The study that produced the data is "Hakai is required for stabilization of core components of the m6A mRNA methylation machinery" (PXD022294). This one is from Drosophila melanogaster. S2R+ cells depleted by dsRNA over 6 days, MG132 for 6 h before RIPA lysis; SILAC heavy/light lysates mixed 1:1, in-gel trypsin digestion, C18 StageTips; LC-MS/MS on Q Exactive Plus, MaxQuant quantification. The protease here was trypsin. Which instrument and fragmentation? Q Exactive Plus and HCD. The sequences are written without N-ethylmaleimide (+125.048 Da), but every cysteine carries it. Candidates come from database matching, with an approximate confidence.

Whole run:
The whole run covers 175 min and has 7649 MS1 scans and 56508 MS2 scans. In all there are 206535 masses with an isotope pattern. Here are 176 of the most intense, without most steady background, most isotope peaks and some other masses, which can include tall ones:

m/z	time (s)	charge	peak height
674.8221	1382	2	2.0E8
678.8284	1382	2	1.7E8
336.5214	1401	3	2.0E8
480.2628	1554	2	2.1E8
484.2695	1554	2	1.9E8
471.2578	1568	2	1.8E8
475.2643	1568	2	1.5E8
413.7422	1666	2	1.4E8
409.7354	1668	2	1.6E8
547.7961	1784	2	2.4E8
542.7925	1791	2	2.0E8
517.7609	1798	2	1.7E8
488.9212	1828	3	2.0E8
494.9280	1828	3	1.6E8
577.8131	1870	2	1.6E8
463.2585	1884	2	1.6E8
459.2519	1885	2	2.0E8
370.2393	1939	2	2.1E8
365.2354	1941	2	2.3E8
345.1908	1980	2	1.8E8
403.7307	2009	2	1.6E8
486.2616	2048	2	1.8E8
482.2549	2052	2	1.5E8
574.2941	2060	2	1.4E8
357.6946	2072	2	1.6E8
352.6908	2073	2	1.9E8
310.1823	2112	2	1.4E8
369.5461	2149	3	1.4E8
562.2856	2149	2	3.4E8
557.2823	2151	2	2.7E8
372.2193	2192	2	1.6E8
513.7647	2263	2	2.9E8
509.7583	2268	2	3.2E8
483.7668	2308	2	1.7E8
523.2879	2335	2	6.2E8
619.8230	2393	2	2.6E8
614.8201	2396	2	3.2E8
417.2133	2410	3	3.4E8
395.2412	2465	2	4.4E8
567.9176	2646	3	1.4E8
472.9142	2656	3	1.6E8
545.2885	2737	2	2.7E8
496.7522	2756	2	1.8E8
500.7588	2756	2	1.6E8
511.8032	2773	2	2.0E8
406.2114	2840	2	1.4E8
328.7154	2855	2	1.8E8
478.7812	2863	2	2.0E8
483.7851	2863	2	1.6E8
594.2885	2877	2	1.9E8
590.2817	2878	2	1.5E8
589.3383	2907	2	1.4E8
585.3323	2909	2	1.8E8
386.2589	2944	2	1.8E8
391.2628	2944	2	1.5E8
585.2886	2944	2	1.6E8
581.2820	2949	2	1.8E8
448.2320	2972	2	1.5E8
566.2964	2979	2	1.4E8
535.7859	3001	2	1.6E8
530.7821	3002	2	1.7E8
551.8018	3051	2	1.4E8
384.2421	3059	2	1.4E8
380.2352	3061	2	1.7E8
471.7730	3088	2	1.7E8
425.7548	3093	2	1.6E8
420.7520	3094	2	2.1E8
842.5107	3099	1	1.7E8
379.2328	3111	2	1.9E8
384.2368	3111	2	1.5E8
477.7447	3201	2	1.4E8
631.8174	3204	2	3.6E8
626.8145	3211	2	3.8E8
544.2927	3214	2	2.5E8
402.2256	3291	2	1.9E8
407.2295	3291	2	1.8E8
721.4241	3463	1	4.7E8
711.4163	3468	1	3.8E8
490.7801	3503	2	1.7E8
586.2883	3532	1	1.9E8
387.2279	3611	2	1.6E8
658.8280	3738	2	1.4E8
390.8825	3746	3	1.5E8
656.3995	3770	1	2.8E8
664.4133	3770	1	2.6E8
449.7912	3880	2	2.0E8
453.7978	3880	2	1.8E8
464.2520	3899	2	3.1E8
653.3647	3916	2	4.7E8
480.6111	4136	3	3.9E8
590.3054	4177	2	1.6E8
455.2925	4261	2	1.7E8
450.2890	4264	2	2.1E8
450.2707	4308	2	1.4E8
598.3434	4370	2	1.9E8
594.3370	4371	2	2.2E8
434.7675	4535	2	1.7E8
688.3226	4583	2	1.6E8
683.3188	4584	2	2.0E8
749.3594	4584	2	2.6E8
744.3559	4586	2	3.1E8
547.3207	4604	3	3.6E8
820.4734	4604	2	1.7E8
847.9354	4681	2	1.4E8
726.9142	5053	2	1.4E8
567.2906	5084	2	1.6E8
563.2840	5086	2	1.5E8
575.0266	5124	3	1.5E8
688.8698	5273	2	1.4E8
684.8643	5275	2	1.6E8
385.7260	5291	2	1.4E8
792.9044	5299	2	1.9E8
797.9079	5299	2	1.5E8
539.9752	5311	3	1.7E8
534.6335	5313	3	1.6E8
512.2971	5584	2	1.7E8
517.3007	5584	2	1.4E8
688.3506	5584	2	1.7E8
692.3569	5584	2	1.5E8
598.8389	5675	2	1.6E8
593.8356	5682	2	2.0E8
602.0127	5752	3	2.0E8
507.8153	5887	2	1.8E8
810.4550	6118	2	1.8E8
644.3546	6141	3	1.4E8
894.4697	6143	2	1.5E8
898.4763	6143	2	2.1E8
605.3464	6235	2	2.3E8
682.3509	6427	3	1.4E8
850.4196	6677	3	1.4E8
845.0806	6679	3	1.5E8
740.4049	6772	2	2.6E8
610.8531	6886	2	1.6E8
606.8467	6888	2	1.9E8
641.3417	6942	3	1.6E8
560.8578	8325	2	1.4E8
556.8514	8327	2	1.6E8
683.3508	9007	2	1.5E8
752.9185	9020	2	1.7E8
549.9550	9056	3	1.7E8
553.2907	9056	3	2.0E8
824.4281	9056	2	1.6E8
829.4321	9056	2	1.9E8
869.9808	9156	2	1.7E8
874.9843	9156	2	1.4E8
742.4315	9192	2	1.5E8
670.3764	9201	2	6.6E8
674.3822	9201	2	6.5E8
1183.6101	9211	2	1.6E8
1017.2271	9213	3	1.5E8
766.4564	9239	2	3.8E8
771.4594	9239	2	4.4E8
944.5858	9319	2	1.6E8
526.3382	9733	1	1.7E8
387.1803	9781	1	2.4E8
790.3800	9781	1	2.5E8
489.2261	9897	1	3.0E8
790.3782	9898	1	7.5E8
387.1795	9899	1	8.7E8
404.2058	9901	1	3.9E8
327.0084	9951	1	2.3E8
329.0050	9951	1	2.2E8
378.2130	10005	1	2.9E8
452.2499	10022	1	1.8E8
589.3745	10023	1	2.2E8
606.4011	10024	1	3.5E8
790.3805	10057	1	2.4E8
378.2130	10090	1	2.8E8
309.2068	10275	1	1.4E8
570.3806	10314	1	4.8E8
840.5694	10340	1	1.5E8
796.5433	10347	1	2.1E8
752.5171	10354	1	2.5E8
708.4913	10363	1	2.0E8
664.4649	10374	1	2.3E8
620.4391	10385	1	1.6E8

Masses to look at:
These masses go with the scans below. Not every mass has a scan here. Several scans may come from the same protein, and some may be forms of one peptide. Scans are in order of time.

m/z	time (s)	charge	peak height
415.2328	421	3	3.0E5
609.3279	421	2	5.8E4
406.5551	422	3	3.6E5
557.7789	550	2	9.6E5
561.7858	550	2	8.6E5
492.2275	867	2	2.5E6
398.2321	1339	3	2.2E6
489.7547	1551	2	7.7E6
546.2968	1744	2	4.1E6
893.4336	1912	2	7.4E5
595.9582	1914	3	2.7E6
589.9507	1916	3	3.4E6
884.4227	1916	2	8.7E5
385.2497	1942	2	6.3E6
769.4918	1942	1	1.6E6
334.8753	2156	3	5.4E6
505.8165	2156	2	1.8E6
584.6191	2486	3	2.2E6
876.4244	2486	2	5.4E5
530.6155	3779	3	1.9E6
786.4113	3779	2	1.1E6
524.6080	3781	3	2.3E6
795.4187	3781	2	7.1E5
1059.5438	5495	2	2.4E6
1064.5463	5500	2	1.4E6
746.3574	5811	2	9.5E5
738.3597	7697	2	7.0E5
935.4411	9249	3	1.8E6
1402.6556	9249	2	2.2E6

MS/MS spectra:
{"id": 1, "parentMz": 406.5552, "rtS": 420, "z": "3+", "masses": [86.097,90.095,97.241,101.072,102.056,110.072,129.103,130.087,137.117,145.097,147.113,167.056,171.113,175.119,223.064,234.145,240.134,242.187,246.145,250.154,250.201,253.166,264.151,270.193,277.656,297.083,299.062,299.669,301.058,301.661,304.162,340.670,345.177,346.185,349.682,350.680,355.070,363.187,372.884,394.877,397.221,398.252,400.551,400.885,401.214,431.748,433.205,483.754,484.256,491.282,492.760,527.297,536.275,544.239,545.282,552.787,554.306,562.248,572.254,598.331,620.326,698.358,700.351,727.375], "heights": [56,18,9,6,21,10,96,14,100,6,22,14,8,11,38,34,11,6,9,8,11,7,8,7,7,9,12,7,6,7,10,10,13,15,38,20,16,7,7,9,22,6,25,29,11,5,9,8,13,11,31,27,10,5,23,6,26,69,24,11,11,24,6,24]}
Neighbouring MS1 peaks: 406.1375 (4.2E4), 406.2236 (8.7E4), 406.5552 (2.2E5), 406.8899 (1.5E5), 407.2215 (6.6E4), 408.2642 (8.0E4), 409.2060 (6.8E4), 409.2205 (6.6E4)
Best candidate: LRQEAEKESK
Posterior probability: 99%
Alternative assignments: none in contention
Ion assignments:
147.113: y1
234.145: y2
363.187: y3
491.282: y4
246.145: y4^2
620.326: y5
346.185: y6^2
552.787: y9^2
270.193: b2
398.252: b3
527.297: b4
264.151: b4^2
598.331: b5
299.669: b5^2
727.375: b6
492.760: b8^2
536.275: b9^2
129.103: y1-18
130.087: y1-17
345.177: y3-18
301.661: y5-18^2
253.166: b2-17
483.754: b8-18^2
400.551: precursor-18^3
86.097: imm(L/I)
101.072: imm(Q)
102.056: imm(E)
400.885: precursor-18^3+i

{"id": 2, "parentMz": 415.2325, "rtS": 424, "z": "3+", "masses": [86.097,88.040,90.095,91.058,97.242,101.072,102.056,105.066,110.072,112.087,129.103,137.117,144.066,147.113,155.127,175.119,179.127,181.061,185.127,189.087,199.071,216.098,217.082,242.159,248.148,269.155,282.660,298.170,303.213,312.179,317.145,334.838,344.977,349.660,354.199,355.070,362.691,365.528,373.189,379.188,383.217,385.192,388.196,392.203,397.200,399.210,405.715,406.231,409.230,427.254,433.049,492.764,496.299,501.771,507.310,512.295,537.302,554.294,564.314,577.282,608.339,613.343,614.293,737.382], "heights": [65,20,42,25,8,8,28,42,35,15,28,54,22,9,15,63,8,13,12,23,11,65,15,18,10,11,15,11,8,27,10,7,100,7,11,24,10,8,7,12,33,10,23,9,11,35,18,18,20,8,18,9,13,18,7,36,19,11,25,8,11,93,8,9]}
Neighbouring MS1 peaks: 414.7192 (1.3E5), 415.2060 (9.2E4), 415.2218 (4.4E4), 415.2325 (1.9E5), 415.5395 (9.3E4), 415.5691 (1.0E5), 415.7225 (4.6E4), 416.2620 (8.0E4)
Best candidate: LR(+10.01)QEAEK(+8.01)ESK(+8.01)
Posterior probability: 25%
Alternative assignments: none in contention
Ion assignments:
155.127: y1
242.159: y2
507.310: y4
354.199: y6^2
537.302: b4
269.155: b4^2
608.339: b5
737.382: b6
501.771: b8^2
137.117: y1-18
492.764: b8-18^2
409.230: precursor-18^3
86.097: imm(L/I)
101.072: imm(Q)
102.056: imm(E)

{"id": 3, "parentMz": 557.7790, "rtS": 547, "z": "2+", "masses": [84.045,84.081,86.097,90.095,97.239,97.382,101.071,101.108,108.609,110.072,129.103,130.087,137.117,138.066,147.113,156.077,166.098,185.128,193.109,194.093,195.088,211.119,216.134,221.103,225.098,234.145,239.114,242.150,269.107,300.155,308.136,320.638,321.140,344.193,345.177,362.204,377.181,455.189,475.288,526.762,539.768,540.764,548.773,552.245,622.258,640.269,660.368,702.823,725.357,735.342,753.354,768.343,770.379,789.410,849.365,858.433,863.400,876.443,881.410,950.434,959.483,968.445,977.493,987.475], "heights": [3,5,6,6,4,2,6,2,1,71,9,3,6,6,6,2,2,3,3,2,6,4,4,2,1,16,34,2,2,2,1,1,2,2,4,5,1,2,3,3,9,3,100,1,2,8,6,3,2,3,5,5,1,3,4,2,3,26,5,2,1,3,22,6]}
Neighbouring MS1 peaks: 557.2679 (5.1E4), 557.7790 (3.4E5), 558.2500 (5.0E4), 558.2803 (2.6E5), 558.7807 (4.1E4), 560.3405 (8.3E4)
Best candidate: HTSEGQLQSK
Posterior probability: 99%
Alternative assignments: none in contention
Ion assignments:
147.113: y1
234.145: y2
362.204: y3
475.288: y4
660.368: y6
789.410: y7
876.443: y8
977.493: y9
239.114: b2
455.189: b4
640.269: b6
320.638: b6^2
753.354: b7
377.181: b7^2
881.410: b8
968.445: b9
129.103: y1-18
130.087: y1-17
216.134: y2-18
344.193: y3-18
345.177: y3-17
858.433: y8-18
959.483: y9-18
221.103: b2-18
308.136: b3-18
622.258: b6-18
735.342: b7-18
863.400: b8-18
950.434: b9-18
211.119: a2
725.357: a7
548.773: precursor-18^2
242.150: QL internal
84.045: imm(E-18)
84.081: imm(K-17)
86.097: imm(L/I)
101.071: imm(Q)
101.108: imm(K)
110.072: imm(H)

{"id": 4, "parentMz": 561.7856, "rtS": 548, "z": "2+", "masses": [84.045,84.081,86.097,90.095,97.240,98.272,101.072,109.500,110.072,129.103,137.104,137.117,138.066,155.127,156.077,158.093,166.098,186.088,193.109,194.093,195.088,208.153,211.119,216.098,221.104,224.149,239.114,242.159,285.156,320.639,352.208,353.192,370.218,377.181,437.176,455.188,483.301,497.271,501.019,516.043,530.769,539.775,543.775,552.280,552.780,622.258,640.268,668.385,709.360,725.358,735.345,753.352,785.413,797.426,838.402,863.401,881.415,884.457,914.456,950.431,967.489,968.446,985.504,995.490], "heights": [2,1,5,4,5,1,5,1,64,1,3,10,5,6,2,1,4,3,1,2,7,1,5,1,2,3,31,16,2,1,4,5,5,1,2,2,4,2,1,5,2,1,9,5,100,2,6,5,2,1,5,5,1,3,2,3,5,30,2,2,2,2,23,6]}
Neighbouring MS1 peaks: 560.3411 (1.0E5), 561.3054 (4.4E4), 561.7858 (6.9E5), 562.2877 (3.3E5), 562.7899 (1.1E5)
Relative to scan 3, the neutral mass is about 8.01 Da heavier. The peaks in common include that scan's b2, b4, b6, b6^2, b7, b7^2, b8 and b9. Shifted by that mass: scan 3's y1 to 155.127, y2 to 242.159, y3 to 370.218, y4 to 483.301, y6 to 668.385.
Best candidate: HTSEGQLQSK(+8.01)
Posterior probability: 99%
Alternative assignments: none in contention
Ion assignments:
155.127: y1
242.159: y2
370.218: y3
483.301: y4
668.385: y6
797.426: y7
884.457: y8
985.504: y9
239.114: b2
455.188: b4
640.268: b6
320.639: b6^2
753.352: b7
377.181: b7^2
881.415: b8
968.446: b9
137.117: y1-18
224.149: y2-18
352.208: y3-18
353.192: y3-17
967.489: y9-18
221.104: b2-18
437.176: b4-18
622.258: b6-18
735.345: b7-18
863.401: b8-18
950.431: b9-18
211.119: a2
725.358: a7
552.780: precursor-18^2
158.093: GQ-28 internal
186.088: GQ internal
216.098: QS internal
84.045: imm(E-18)
86.097: imm(L/I)
101.072: imm(Q)
110.072: imm(H)

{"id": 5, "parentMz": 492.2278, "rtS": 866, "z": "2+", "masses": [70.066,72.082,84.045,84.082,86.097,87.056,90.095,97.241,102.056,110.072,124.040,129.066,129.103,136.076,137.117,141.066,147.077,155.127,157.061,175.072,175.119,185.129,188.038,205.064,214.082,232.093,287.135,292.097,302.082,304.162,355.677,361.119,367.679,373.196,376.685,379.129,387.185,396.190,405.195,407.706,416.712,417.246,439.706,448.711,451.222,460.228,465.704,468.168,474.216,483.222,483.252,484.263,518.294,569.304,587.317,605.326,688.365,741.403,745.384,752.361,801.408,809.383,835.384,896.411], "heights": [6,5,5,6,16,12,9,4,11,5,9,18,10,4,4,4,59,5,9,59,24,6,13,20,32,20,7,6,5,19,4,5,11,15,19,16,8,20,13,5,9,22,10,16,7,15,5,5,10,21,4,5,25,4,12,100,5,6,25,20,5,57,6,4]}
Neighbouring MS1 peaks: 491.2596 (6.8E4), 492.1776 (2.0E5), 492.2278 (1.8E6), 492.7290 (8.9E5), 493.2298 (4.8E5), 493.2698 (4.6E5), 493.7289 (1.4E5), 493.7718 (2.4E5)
Best candidate: SSGM(+15.99)STLER
Posterior probability: 99%
Alternative assignments: none in contention
Ion assignments:
175.119: y1
304.162: y2
417.246: y3
518.294: y4
605.326: y5
752.361: y6
376.685: y6^2
809.383: y7
405.195: y7^2
896.411: y8
448.711: y8^2
175.072: b2
232.093: b3
379.129: b4
287.135: y2-17
587.317: y5-18
688.365: y6-64
367.679: y6-18^2
745.384: y7-64
373.196: y7-64^2
396.190: y7-18^2
416.712: y8-64^2
439.706: y8-18^2
157.061: b2-18
214.082: b3-18
361.119: b4-18
147.077: a2
460.228: precursor-64^2
483.222: precursor-18^2
205.064: GM(+15.99) internal
292.097: SGM(+15.99) internal
84.045: imm(E-18)
86.097: imm(L/I)
102.056: imm(E)

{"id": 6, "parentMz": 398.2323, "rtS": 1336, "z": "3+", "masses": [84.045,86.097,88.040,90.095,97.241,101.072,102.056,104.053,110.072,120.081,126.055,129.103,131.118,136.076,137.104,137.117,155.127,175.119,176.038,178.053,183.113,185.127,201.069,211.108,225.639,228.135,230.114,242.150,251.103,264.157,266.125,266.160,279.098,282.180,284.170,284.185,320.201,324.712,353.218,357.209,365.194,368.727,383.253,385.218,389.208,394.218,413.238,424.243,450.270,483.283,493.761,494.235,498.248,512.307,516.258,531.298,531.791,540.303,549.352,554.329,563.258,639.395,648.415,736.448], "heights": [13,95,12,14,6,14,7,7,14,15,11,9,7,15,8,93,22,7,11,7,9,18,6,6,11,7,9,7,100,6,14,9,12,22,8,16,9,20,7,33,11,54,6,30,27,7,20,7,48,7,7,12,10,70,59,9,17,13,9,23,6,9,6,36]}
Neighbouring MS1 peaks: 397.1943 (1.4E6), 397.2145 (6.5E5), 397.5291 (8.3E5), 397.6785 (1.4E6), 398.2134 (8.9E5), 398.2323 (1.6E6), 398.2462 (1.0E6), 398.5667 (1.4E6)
Best candidate: LNTQPPAKPAR
Posterior probability: 75%
Alternative assignments: none in contention
Ion assignments:
175.119: y1
639.395: y6
320.201: y6^2
736.448: y7
368.727: y7^2
483.283: y9^2
540.303: y10^2
228.135: b2
424.243: y8-17^2
531.298: y10-18^2
531.791: y10-17^2
211.108: b2-17
84.045: imm(Q-17)
86.097: imm(L/I)
101.072: imm(Q)

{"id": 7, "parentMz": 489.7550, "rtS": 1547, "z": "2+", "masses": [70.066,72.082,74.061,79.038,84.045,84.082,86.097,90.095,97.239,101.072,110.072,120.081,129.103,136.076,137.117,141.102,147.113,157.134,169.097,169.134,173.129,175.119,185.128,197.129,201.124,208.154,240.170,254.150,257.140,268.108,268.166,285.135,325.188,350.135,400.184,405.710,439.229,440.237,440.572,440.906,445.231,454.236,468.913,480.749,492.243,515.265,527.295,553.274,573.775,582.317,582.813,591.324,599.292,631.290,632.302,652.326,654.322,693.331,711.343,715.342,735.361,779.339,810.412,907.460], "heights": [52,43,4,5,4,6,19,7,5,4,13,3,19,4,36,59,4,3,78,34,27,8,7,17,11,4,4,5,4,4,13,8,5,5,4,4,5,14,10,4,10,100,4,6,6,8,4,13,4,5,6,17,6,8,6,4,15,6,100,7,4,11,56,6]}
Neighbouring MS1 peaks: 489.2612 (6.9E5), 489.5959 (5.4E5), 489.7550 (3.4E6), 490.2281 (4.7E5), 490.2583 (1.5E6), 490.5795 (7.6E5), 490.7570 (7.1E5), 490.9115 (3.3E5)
Best candidate: APVGTNYTR
Posterior probability: 99%
Alternative assignments: none in contention
Ion assignments:
175.119: y1
439.229: y3
553.274: y4
654.322: y5
711.343: y6
810.412: y7
405.710: y7^2
907.460: y8
454.236: y8^2
169.097: b2
268.166: b3
325.188: b4
693.331: y6-18
445.231: y8-18^2
141.102: a2
240.170: a3
480.749: precursor-18^2
169.134: PV-28 internal
197.129: PV internal
254.150: PVG internal
632.302: PVGTNY internal
70.066: imm(P)
72.082: imm(V)
74.061: imm(T)
136.076: imm(Y)

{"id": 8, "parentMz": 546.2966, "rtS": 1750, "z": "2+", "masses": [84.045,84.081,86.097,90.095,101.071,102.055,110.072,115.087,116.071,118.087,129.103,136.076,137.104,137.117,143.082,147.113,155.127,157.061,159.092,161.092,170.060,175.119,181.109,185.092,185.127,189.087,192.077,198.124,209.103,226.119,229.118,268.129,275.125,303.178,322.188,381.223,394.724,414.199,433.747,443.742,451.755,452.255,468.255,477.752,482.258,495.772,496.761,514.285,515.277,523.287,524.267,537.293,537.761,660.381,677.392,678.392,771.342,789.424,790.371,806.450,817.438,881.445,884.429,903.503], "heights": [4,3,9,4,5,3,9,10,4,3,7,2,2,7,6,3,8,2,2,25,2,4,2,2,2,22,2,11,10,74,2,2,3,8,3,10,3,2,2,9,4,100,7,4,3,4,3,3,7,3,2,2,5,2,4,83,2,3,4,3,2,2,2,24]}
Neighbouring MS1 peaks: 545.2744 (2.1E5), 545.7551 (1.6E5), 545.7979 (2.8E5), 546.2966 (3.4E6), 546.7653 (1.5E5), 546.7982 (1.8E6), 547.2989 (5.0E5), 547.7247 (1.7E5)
Best candidate: TSPQPLSPEK(+8.01)
Posterior probability: 99%
Alternative assignments: none in contention
Ion assignments:
155.127: y1
381.223: y3
468.255: y4
678.392: y6
806.450: y7
903.503: y8
452.255: y8^2
495.772: y9^2
189.087: b2
414.199: b4
137.117: y1-18
660.381: y6-18
789.424: y7-17
394.724: y7-18^2
443.742: y8-17^2
268.129: b3-18
161.092: a2
537.293: precursor-18^2
185.092: SP internal
198.124: PQ-28 internal
226.119: PQ internal
523.287: PQPLS internal
84.045: imm(E-18)
86.097: imm(L/I)
101.071: imm(Q)
102.055: imm(E)

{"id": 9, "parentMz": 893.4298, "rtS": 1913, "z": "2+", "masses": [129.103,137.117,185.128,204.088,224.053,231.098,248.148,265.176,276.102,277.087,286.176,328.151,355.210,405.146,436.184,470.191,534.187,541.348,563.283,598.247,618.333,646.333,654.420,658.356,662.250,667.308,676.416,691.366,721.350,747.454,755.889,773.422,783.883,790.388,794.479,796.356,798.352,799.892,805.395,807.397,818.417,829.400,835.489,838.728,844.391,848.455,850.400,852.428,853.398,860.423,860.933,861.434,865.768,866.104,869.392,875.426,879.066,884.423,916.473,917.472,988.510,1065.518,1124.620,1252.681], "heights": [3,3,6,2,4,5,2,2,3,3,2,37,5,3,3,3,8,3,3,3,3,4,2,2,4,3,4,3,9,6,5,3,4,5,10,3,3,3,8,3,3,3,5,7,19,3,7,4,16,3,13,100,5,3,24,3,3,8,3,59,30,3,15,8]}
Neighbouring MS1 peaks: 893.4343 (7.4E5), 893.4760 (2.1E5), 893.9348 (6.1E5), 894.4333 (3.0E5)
Best candidate: GAM(+15.99)EEQK(+8.01)APVGTNYTR(+10.01)
Posterior probability: 99%
Alternative assignments: none in contention
Ion assignments:
185.128: y1
286.176: y2
563.283: y4
721.350: y6
917.472: y8
988.510: y9
1124.620: y10
1252.681: y11
691.366: y12^2
755.889: y13^2
829.400: y14^2
276.102: b3
405.146: b4
534.187: b5
662.250: b6
798.352: b7
869.392: b8
1065.518: b10
618.333: y11-17^2
470.191: b5-64
598.247: b6-64
805.395: b8-64
861.434: precursor-64^2
884.423: precursor-18^2
436.184: GTNY internal

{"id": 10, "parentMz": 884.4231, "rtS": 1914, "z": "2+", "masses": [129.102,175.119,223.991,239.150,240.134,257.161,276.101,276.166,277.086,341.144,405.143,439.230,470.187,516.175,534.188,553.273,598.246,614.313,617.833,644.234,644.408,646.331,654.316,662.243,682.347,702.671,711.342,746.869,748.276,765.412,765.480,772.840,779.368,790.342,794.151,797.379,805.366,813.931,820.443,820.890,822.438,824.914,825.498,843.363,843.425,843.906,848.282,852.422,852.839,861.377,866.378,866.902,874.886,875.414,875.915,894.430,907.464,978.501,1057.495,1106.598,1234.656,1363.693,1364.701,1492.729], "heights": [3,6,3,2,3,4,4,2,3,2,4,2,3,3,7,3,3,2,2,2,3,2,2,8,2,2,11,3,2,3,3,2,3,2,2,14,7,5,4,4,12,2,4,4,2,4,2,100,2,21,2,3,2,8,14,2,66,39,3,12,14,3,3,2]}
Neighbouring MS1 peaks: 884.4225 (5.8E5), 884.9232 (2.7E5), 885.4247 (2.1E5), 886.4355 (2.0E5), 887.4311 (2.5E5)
Relative to scan 9, this peptide measures about 18.01 Da lighter. The peaks in common include that scan's b3, b4, b5 and b6. Shifted by that mass, divided by the ion's charge: scan 9's y10 to 1106.598, y11 to 1234.656, y12^2 to 682.347, y13^2 to 746.869.
Best candidate: GAM(+15.99)EEQKAPVGTNYTR
Posterior probability: 99%
Alternative assignments: none in contention
Ion assignments:
175.119: y1
276.166: y2
439.230: y3
553.273: y4
654.316: y5
711.342: y6
907.464: y8
978.501: y9
1106.598: y10
1234.656: y11
617.833: y11^2
1363.693: y12
682.347: y12^2
1492.729: y13
746.869: y13^2
276.101: b3
405.143: b4
534.188: b5
662.243: b6
790.342: b7
861.377: b8
1057.495: b10
341.144: b4-64
470.187: b5-64
516.175: b5-18
598.246: b6-64
644.234: b6-18
797.379: b8-64
843.363: b8-18
894.430: b9-64
852.422: precursor-64^2
875.414: precursor-18^2
875.915: precursor-17^2
257.161: QK internal
277.086: M(+15.99)E internal
1364.701: y12+i

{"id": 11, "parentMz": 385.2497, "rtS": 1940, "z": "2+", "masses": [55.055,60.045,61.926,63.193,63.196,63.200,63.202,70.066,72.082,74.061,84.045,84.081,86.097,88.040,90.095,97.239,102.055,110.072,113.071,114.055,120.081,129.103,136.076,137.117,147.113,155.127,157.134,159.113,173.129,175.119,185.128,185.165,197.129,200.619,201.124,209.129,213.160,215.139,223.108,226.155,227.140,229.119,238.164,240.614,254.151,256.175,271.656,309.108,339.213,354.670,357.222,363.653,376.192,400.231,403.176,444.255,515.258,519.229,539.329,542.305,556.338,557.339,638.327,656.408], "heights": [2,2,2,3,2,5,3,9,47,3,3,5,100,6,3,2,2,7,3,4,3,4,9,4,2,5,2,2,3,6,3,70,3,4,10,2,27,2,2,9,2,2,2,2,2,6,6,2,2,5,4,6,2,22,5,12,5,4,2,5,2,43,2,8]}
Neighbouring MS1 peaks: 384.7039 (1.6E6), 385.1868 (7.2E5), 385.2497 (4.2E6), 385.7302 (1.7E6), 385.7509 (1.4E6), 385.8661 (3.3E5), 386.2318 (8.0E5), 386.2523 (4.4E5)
Best candidate: LVISTTK(+8.01)
Posterior probability: 99%
Alternative assignments: none in contention
Ion assignments:
155.127: y1
256.175: y2
357.222: y3
444.255: y4
557.339: y5
656.408: y6
213.160: b2
137.117: y1-18
238.164: y2-18
339.213: y3-18
539.329: y5-18
185.165: a2
173.129: IS-28 internal
201.124: IS internal
60.045: imm(S)
72.082: imm(V)
74.061: imm(T)
86.097: imm(L/I)

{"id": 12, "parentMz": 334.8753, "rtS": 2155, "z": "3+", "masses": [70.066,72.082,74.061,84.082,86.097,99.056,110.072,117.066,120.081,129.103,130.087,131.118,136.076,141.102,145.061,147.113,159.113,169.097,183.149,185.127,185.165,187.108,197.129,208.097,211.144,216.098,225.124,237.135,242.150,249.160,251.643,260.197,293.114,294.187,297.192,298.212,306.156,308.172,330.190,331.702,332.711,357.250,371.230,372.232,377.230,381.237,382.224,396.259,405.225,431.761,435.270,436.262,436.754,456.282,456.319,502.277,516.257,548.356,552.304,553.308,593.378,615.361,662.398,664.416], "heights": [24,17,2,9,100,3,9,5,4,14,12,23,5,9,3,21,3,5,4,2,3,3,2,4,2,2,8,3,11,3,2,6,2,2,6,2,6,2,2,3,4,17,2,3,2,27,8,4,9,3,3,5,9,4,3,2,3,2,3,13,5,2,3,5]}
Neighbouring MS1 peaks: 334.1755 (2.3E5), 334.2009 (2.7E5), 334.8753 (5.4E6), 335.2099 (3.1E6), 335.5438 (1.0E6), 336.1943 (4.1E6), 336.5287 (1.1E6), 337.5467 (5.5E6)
Best candidate: LQPAHVPIK
Posterior probability: 99%
Alternative assignments: none in contention
Ion assignments:
147.113: y1
74.061: y1^2
260.197: y2
357.250: y3
456.319: y4
593.378: y5
297.192: y5^2
664.416: y6
332.711: y6^2
381.237: y7^2
242.150: b2
129.103: y1-18
130.087: y1-17
436.754: y8-17^2
225.124: b2-17
141.102: PA-28 internal
169.097: PA internal
183.149: PI-28 internal
197.129: VP internal
211.144: PI internal
237.135: HV internal
306.156: PAH internal
308.172: AHV internal
405.225: PAHV internal
502.277: PAHVP internal
615.361: PAHVPI internal
70.066: imm(P)
72.082: imm(V)
84.082: imm(K-17)
86.097: imm(L/I)
110.072: imm(H)

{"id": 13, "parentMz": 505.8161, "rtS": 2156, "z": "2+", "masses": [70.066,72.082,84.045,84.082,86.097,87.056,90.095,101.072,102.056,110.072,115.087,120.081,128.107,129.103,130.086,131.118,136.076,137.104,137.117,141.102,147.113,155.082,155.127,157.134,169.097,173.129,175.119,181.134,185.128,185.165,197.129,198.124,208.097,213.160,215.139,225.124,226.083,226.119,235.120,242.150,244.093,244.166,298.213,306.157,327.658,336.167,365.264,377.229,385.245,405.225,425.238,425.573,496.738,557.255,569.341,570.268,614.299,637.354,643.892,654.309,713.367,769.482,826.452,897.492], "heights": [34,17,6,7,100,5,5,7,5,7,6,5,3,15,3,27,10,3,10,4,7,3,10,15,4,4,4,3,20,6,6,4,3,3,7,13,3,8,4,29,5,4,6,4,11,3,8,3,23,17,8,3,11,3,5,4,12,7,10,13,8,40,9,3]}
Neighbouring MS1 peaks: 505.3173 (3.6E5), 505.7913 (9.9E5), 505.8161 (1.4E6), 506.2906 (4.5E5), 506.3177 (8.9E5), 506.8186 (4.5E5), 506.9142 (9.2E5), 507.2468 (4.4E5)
Best candidate: no reliable match

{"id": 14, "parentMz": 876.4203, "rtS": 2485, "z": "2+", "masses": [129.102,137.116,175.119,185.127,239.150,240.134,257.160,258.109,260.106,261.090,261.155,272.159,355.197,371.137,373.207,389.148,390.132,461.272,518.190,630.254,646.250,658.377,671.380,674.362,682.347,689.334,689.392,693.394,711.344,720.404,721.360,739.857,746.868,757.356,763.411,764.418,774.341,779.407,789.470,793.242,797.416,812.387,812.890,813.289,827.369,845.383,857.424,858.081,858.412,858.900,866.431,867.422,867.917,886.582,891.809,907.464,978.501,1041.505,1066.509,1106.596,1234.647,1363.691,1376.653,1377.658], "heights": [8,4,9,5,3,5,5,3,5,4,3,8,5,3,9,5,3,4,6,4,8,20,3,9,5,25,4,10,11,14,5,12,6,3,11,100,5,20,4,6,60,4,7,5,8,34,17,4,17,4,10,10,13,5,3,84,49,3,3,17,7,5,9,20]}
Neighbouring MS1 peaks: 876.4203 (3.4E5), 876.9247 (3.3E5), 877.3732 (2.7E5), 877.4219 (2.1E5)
Relative to scan 10, this peptide measures about 16.01 Da lighter. The peaks in common include scan 10's y6, y8, y9, y10, y11, y12, y12^2 and y13^2. Shifted by that mass: scan 10's b4 to 389.148, b5 to 518.190, b6 to 646.250, b7 to 774.341, b8 to 845.383.
Best candidate: GAMEEQKAPVGTNYTR
Posterior probability: 90%
Alternative assignments: none in contention
Ion assignments:
175.119: y1
711.344: y6
907.464: y8
978.501: y9
1106.596: y10
1234.647: y11
1363.691: y12
682.347: y12^2
746.868: y13^2
812.387: y14^2
260.106: b3
389.148: b4
518.190: b5
646.250: b6
774.341: b7
845.383: b8
1041.505: b10
371.137: b4-18
827.369: b8-18
867.422: precursor-18^2
867.917: precursor-17^2
355.197: PVGT internal
390.132: MEE internal
812.890: y14^2+i

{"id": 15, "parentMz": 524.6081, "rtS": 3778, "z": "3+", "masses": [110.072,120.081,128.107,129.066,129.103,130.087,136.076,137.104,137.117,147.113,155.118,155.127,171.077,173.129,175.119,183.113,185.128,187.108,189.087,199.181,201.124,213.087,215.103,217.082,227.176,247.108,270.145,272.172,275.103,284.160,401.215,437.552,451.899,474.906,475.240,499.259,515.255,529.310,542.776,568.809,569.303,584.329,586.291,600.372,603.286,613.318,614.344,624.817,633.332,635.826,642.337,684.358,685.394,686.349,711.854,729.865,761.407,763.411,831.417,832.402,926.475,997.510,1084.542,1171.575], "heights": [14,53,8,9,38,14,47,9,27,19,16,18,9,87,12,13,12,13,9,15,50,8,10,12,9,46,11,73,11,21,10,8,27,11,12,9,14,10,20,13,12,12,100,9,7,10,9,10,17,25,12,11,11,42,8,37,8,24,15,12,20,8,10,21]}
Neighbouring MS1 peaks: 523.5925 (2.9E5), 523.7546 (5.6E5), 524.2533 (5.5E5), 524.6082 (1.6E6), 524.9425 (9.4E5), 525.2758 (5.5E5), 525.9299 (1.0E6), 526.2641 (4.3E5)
Best candidate: LSTVSSAYSFKEPR
Posterior probability: 99%
Alternative assignments: none in contention
Ion assignments:
175.119: y1
272.172: y2
401.215: y3
529.310: y4
763.411: y6
926.475: y7
997.510: y8
499.259: y8^2
1084.542: y9
542.776: y9^2
1171.575: y10
586.291: y10^2
635.826: y11^2
686.349: y12^2
729.865: y13^2
201.124: b2
183.113: b2-18
284.160: b3-18
173.129: a2
171.077: ST-18 internal
187.108: VS internal
189.087: ST internal
120.081: imm(F)
136.076: imm(Y)

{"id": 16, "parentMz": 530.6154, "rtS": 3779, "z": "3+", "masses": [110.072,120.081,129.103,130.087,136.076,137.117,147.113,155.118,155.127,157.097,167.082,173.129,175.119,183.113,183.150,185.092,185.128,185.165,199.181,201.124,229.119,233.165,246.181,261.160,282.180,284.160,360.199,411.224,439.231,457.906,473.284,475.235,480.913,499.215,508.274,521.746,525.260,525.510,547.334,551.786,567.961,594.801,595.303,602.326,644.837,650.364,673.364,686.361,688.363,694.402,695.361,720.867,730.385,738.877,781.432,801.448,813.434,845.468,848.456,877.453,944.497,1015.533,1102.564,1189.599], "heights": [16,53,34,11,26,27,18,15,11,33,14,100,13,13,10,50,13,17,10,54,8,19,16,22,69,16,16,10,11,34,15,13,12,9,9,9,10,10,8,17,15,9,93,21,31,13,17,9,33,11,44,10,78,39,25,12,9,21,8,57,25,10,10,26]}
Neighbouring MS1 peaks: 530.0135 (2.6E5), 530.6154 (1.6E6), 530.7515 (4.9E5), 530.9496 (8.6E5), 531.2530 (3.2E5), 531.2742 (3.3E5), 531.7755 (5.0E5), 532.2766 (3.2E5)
Against scan 15, the neutral mass is about 18.02 Da heavier. Recurring here: that scan's b2. Moved by the same mass, divided by the ion's charge: that scan's y4 to 547.334, y6 to 781.432, y7 to 944.497, y8 to 1015.533, y8^2 to 508.274.
Best candidate: LSTVSSAYSFK(+8.01)EPR(+10.01)
Posterior probability: 99%
Alternative assignments: none in contention
Ion assignments:
185.128: y1
282.180: y2
411.224: y3
547.334: y4
694.402: y5
781.432: y6
944.497: y7
1015.533: y8
508.274: y8^2
1102.564: y9
551.786: y9^2
1189.599: y10
595.303: y10^2
644.837: y11^2
695.361: y12^2
738.877: y13^2
201.124: b2
686.361: y12-18^2
183.113: b2-18
284.160: b3-18
173.129: a2
120.081: imm(F)
136.076: imm(Y)

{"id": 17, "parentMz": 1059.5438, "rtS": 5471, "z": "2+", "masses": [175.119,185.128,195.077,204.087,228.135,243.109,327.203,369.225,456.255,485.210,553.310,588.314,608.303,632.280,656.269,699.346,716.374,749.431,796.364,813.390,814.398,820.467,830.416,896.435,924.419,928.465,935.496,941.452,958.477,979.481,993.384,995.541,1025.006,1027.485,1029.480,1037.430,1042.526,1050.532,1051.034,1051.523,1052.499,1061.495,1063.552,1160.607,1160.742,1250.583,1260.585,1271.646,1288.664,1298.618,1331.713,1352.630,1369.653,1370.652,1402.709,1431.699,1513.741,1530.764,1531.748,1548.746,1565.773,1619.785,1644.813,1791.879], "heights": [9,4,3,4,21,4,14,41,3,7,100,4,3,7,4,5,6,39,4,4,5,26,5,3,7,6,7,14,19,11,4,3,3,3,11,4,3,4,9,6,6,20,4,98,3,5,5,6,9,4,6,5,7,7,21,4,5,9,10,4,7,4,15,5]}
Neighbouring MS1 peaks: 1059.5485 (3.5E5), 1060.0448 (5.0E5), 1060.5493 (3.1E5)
Best candidate: INVFNQNQPQDAPVPSPPR
Posterior probability: 99%
Alternative assignments: none in contention
Ion assignments:
175.119: y1
369.225: y3
456.255: y4
553.310: y5
749.431: y7
820.467: y8
935.496: y9
1063.552: y10
1160.607: y11
1288.664: y12
1402.709: y13
1530.764: y14
1644.813: y15
1791.879: y16
896.435: y16^2
228.135: b2
327.203: b3
588.314: b5
716.374: b6
830.416: b7
958.477: b8
1298.618: b11
1369.653: b12
1565.773: b14
1271.646: y12-17
1513.741: y14-17
814.398: y15-17^2
699.346: b6-17
813.390: b7-17
941.452: b8-17
1352.630: b12-17
1548.746: b14-17
1050.532: precursor-18^2
1051.034: precursor-17^2
243.109: NQ internal
485.210: NQNQ internal
608.303: PQDAPV internal
1370.652: b12+i

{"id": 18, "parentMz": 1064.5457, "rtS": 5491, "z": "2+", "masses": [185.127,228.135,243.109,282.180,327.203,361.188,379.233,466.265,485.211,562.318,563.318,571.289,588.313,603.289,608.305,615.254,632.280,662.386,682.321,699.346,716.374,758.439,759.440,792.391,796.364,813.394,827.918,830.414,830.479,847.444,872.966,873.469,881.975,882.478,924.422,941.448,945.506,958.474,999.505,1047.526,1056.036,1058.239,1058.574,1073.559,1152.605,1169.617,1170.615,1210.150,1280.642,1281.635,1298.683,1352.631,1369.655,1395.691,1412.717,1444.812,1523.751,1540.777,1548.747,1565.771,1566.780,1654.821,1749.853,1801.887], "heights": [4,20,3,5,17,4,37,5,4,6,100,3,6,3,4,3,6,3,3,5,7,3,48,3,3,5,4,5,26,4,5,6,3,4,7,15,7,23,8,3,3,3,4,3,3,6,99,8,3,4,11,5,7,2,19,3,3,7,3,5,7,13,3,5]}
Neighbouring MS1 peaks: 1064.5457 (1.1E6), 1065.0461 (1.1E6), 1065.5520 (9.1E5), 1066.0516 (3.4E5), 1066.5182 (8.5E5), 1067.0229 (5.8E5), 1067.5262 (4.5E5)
Relative to scan 17, the neutral mass is about 10.00 Da heavier. Recurring here: that scan's b2, b3, b5, b6, b7, b8, b12 and b14. Shifted by that mass: that scan's y1 to 185.127, y3 to 379.233, y4 to 466.265, y5 to 563.318, y7 to 759.440.
Best candidate: INVFNQNQPQDAPVPSPPR(+10.01)
Posterior probability: 99%
Alternative assignments: none in contention
Ion assignments:
185.127: y1
282.180: y2
379.233: y3
466.265: y4
563.318: y5
662.386: y6
759.440: y7
830.479: y8
945.506: y9
1073.559: y10
1170.615: y11
1298.683: y12
1412.717: y13
1540.777: y14
1654.821: y15
827.918: y15^2
1801.887: y16
228.135: b2
327.203: b3
588.313: b5
716.374: b6
830.414: b7
958.474: b8
1369.655: b12
1565.771: b14
1749.853: b16
1152.605: y11-18
1395.691: y13-17
1523.751: y14-17
571.289: b5-17
699.346: b6-17
813.394: b7-17
941.448: b8-17
1352.631: b12-17
1548.747: b14-17
1056.036: precursor-17^2
243.109: NQ internal
361.188: NVF internal
485.211: NQNQ internal
608.305: PQDAPV internal
1566.780: b14+i

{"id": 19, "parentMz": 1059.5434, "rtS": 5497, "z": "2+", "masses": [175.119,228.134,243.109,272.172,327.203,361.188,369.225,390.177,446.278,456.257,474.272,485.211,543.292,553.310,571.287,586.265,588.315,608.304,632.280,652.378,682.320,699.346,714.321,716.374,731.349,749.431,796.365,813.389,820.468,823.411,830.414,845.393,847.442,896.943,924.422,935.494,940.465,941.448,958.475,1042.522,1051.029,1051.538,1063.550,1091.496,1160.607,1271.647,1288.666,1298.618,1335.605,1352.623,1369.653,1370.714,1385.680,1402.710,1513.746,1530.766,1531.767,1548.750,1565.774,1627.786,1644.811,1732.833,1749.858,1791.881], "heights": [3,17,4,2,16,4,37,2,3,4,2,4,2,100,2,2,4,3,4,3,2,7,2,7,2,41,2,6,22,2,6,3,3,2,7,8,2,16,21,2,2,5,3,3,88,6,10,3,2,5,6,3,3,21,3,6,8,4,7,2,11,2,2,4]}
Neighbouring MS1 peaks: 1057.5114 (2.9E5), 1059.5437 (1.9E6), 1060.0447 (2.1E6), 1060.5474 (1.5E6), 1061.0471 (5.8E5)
Same precursor as scan 17 and at about the same time. Recurring here: that scan's y9, y10, y11, y12, y13, y14, y15 and y16.
Best candidate: INVFNQNQPQDAPVPSPPR
Posterior probability: 99%
Alternative assignments: none in contention
Ion assignments:
175.119: y1
272.172: y2
369.225: y3
456.257: y4
553.310: y5
652.378: y6
749.431: y7
820.468: y8
935.494: y9
1063.550: y10
1160.607: y11
1288.666: y12
1402.710: y13
1530.766: y14
1644.811: y15
1791.881: y16
228.134: b2
327.203: b3
474.272: b4
588.315: b5
716.374: b6
830.414: b7
958.475: b8
1298.618: b11
1369.653: b12
1565.774: b14
1749.858: b16
1271.647: y12-17
1385.680: y13-17
1513.746: y14-17
1627.786: y15-17
571.287: b5-17
699.346: b6-17
813.389: b7-17
940.465: b8-18
941.448: b8-17
1352.623: b12-17
1548.750: b14-17
1732.833: b16-17
446.278: a4
1051.029: precursor-17^2
243.109: NQ internal
361.188: NVF internal
390.177: FNQ internal
485.211: NQNQ internal
608.304: PQDAPV internal
1531.767: y14+i

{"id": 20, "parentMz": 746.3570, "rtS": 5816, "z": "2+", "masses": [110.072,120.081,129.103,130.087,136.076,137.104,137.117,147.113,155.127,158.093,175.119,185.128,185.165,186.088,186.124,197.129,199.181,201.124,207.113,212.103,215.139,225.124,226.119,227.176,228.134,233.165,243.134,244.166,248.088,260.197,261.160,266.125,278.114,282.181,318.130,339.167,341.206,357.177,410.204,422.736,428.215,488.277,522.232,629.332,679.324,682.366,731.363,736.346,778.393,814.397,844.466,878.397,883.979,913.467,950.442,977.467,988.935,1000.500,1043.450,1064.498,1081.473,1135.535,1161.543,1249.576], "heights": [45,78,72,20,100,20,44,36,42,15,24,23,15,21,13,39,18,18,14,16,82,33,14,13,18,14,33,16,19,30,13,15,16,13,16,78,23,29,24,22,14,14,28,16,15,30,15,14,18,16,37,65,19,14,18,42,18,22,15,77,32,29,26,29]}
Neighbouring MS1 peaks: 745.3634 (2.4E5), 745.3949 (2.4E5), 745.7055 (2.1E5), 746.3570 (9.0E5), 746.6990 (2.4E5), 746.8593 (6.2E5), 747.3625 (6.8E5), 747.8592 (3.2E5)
Best candidate: ELNASVM(+15.99)QDFWK(+8.01)
Posterior probability: 99%
Alternative assignments: none in contention
Ion assignments:
155.127: y1
341.206: y2
488.277: y3
731.363: y5
878.397: y6
977.467: y7
1064.498: y8
1135.535: y9
1249.576: y10
243.134: b2
357.177: b3
428.215: b4
137.117: y1-18
814.397: y6-64
913.467: y7-64
1000.500: y8-64
225.124: b2-18
339.167: b3-18
410.204: b4-18
215.139: a2
120.081: imm(F)

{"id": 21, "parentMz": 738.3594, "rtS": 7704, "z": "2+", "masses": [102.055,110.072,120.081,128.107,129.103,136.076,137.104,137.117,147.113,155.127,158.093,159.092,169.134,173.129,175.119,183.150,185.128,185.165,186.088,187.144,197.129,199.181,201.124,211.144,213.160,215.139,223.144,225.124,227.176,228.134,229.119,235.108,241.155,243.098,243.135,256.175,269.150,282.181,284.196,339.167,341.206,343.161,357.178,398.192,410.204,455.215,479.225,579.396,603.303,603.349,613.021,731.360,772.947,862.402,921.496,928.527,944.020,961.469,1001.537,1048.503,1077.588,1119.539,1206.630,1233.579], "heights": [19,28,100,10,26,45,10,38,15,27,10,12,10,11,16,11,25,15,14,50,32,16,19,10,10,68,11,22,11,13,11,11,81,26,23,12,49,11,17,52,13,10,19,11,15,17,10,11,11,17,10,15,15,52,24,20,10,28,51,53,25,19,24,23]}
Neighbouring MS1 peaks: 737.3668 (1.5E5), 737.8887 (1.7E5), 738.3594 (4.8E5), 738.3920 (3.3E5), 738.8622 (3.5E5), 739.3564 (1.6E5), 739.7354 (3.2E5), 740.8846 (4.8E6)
Relative to scan 20, the neutral mass is about 16.00 Da lighter. Shared peaks include scan 20's b2, b3, y1, y2 and y5. Moved by the same mass: that scan's y6 to 862.402, y7 to 961.469, y8 to 1048.503, y9 to 1119.539, y10 to 1233.579.
Best candidate: ELNASVMQDFWK(+8.01)
Posterior probability: 99%
Alternative assignments: none in contention
Ion assignments:
155.127: y1
341.206: y2
603.303: y4
731.360: y5
862.402: y6
961.469: y7
1048.503: y8
1119.539: y9
1233.579: y10
243.135: b2
357.178: b3
137.117: y1-18
225.124: b2-18
339.167: b3-18
410.204: b4-18
102.055: a1
215.139: a2
120.081: imm(F)
159.092: imm(W)

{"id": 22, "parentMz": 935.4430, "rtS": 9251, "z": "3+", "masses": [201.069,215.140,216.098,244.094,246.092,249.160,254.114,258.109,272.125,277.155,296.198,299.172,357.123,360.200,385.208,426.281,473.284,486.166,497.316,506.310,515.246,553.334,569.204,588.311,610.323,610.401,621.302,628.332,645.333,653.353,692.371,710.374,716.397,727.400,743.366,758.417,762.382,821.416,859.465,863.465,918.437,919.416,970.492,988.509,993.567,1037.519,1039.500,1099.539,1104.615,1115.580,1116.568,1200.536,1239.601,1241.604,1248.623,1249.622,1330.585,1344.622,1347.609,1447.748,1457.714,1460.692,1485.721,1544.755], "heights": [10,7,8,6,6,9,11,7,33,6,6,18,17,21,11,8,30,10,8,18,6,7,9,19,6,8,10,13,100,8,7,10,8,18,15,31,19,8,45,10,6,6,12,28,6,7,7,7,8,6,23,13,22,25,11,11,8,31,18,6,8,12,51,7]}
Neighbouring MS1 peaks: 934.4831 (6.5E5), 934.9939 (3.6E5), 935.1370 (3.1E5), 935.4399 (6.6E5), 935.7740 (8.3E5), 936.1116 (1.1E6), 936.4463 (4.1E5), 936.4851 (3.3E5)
Best candidate: NALTDLVNEDDFICQETLGDLGQR
Posterior probability: 99%
Alternative assignments: none in contention
Ion assignments:
360.200: y3
473.284: y4
588.311: y5
645.333: y6
758.417: y7
859.465: y8
988.509: y9
1116.568: y10
1344.622: y11
1457.714: y12
299.172: b3
515.246: b5
628.332: b6
727.400: b7
970.492: b9
1200.536: b11
1347.609: b12
1460.692: b13
1099.539: y10-17
610.323: b6-18
710.374: b7-17
1330.585: b12-17
215.140: LT internal
216.098: NE-28 internal
244.094: NE internal
258.109: QE internal
357.123: CQ internal
486.166: CQE internal

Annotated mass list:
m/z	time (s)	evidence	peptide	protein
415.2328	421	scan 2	LR(+10.01)QEAEK(+8.01)ESK(+8.01) (only a guess)	Abp1, if the peptide is right
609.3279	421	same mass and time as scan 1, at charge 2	LRQEAEKESK	Abp1
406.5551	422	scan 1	LRQEAEKESK	Abp1
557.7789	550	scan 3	HTSEGQLQSK	Abp1
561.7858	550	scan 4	HTSEGQLQSK(+8.01)	Abp1
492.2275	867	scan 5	SSGM(+15.99)STLER	Abp1
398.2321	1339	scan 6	LNTQPPAKPAR (uncertain)	Abp1, if the peptide is right
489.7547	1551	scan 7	APVGTNYTR	Abp1
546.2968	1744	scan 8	TSPQPLSPEK(+8.01)	Abp1
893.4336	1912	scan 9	GAM(+15.99)EEQK(+8.01)APVGTNYTR(+10.01)	Abp1
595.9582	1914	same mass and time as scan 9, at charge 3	GAM(+15.99)EEQK(+8.01)APVGTNYTR(+10.01)	Abp1
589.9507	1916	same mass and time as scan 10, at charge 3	GAM(+15.99)EEQKAPVGTNYTR	Abp1
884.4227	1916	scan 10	GAM(+15.99)EEQKAPVGTNYTR	Abp1
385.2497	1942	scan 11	LVISTTK(+8.01)	Abp1
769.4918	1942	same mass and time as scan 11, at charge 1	LVISTTK(+8.01)	Abp1
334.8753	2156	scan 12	LQPAHVPIK	Abp1
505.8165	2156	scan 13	not assigned	-
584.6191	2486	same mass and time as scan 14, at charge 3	GAMEEQKAPVGTNYTR	Abp1
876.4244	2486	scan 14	GAMEEQKAPVGTNYTR	Abp1
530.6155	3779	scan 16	LSTVSSAYSFK(+8.01)EPR(+10.01)	Abp1
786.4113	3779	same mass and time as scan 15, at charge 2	LSTVSSAYSFKEPR	Abp1
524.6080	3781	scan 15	LSTVSSAYSFKEPR	Abp1
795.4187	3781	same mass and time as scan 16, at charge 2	LSTVSSAYSFK(+8.01)EPR(+10.01)	Abp1
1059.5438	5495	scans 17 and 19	INVFNQNQPQDAPVPSPPR	Abp1
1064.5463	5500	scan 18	INVFNQNQPQDAPVPSPPR(+10.01)	Abp1
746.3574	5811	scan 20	ELNASVM(+15.99)QDFWK(+8.01)	Abp1
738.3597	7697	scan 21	ELNASVMQDFWK(+8.01)	Abp1
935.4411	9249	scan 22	NALTDLVNEDDFICQETLGDLGQR	Abp1
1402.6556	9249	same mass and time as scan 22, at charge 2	NALTDLVNEDDFICQETLGDLGQR	Abp1

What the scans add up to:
- Scans 1, 3, 4, 5, 7, 8, 9, 10, 11, 12, 14, 15, 16, 17, 18, 19, 20, 21 and 22: 12 peptides of Drebrin-like protein (Abp1, Q9VU84). These scans cover residues 132-161, 167-178, 186-195, 220-245, 286-295, 313-331 and 444-476 of its 531 residues. Scans 2 and 6 may belong here too.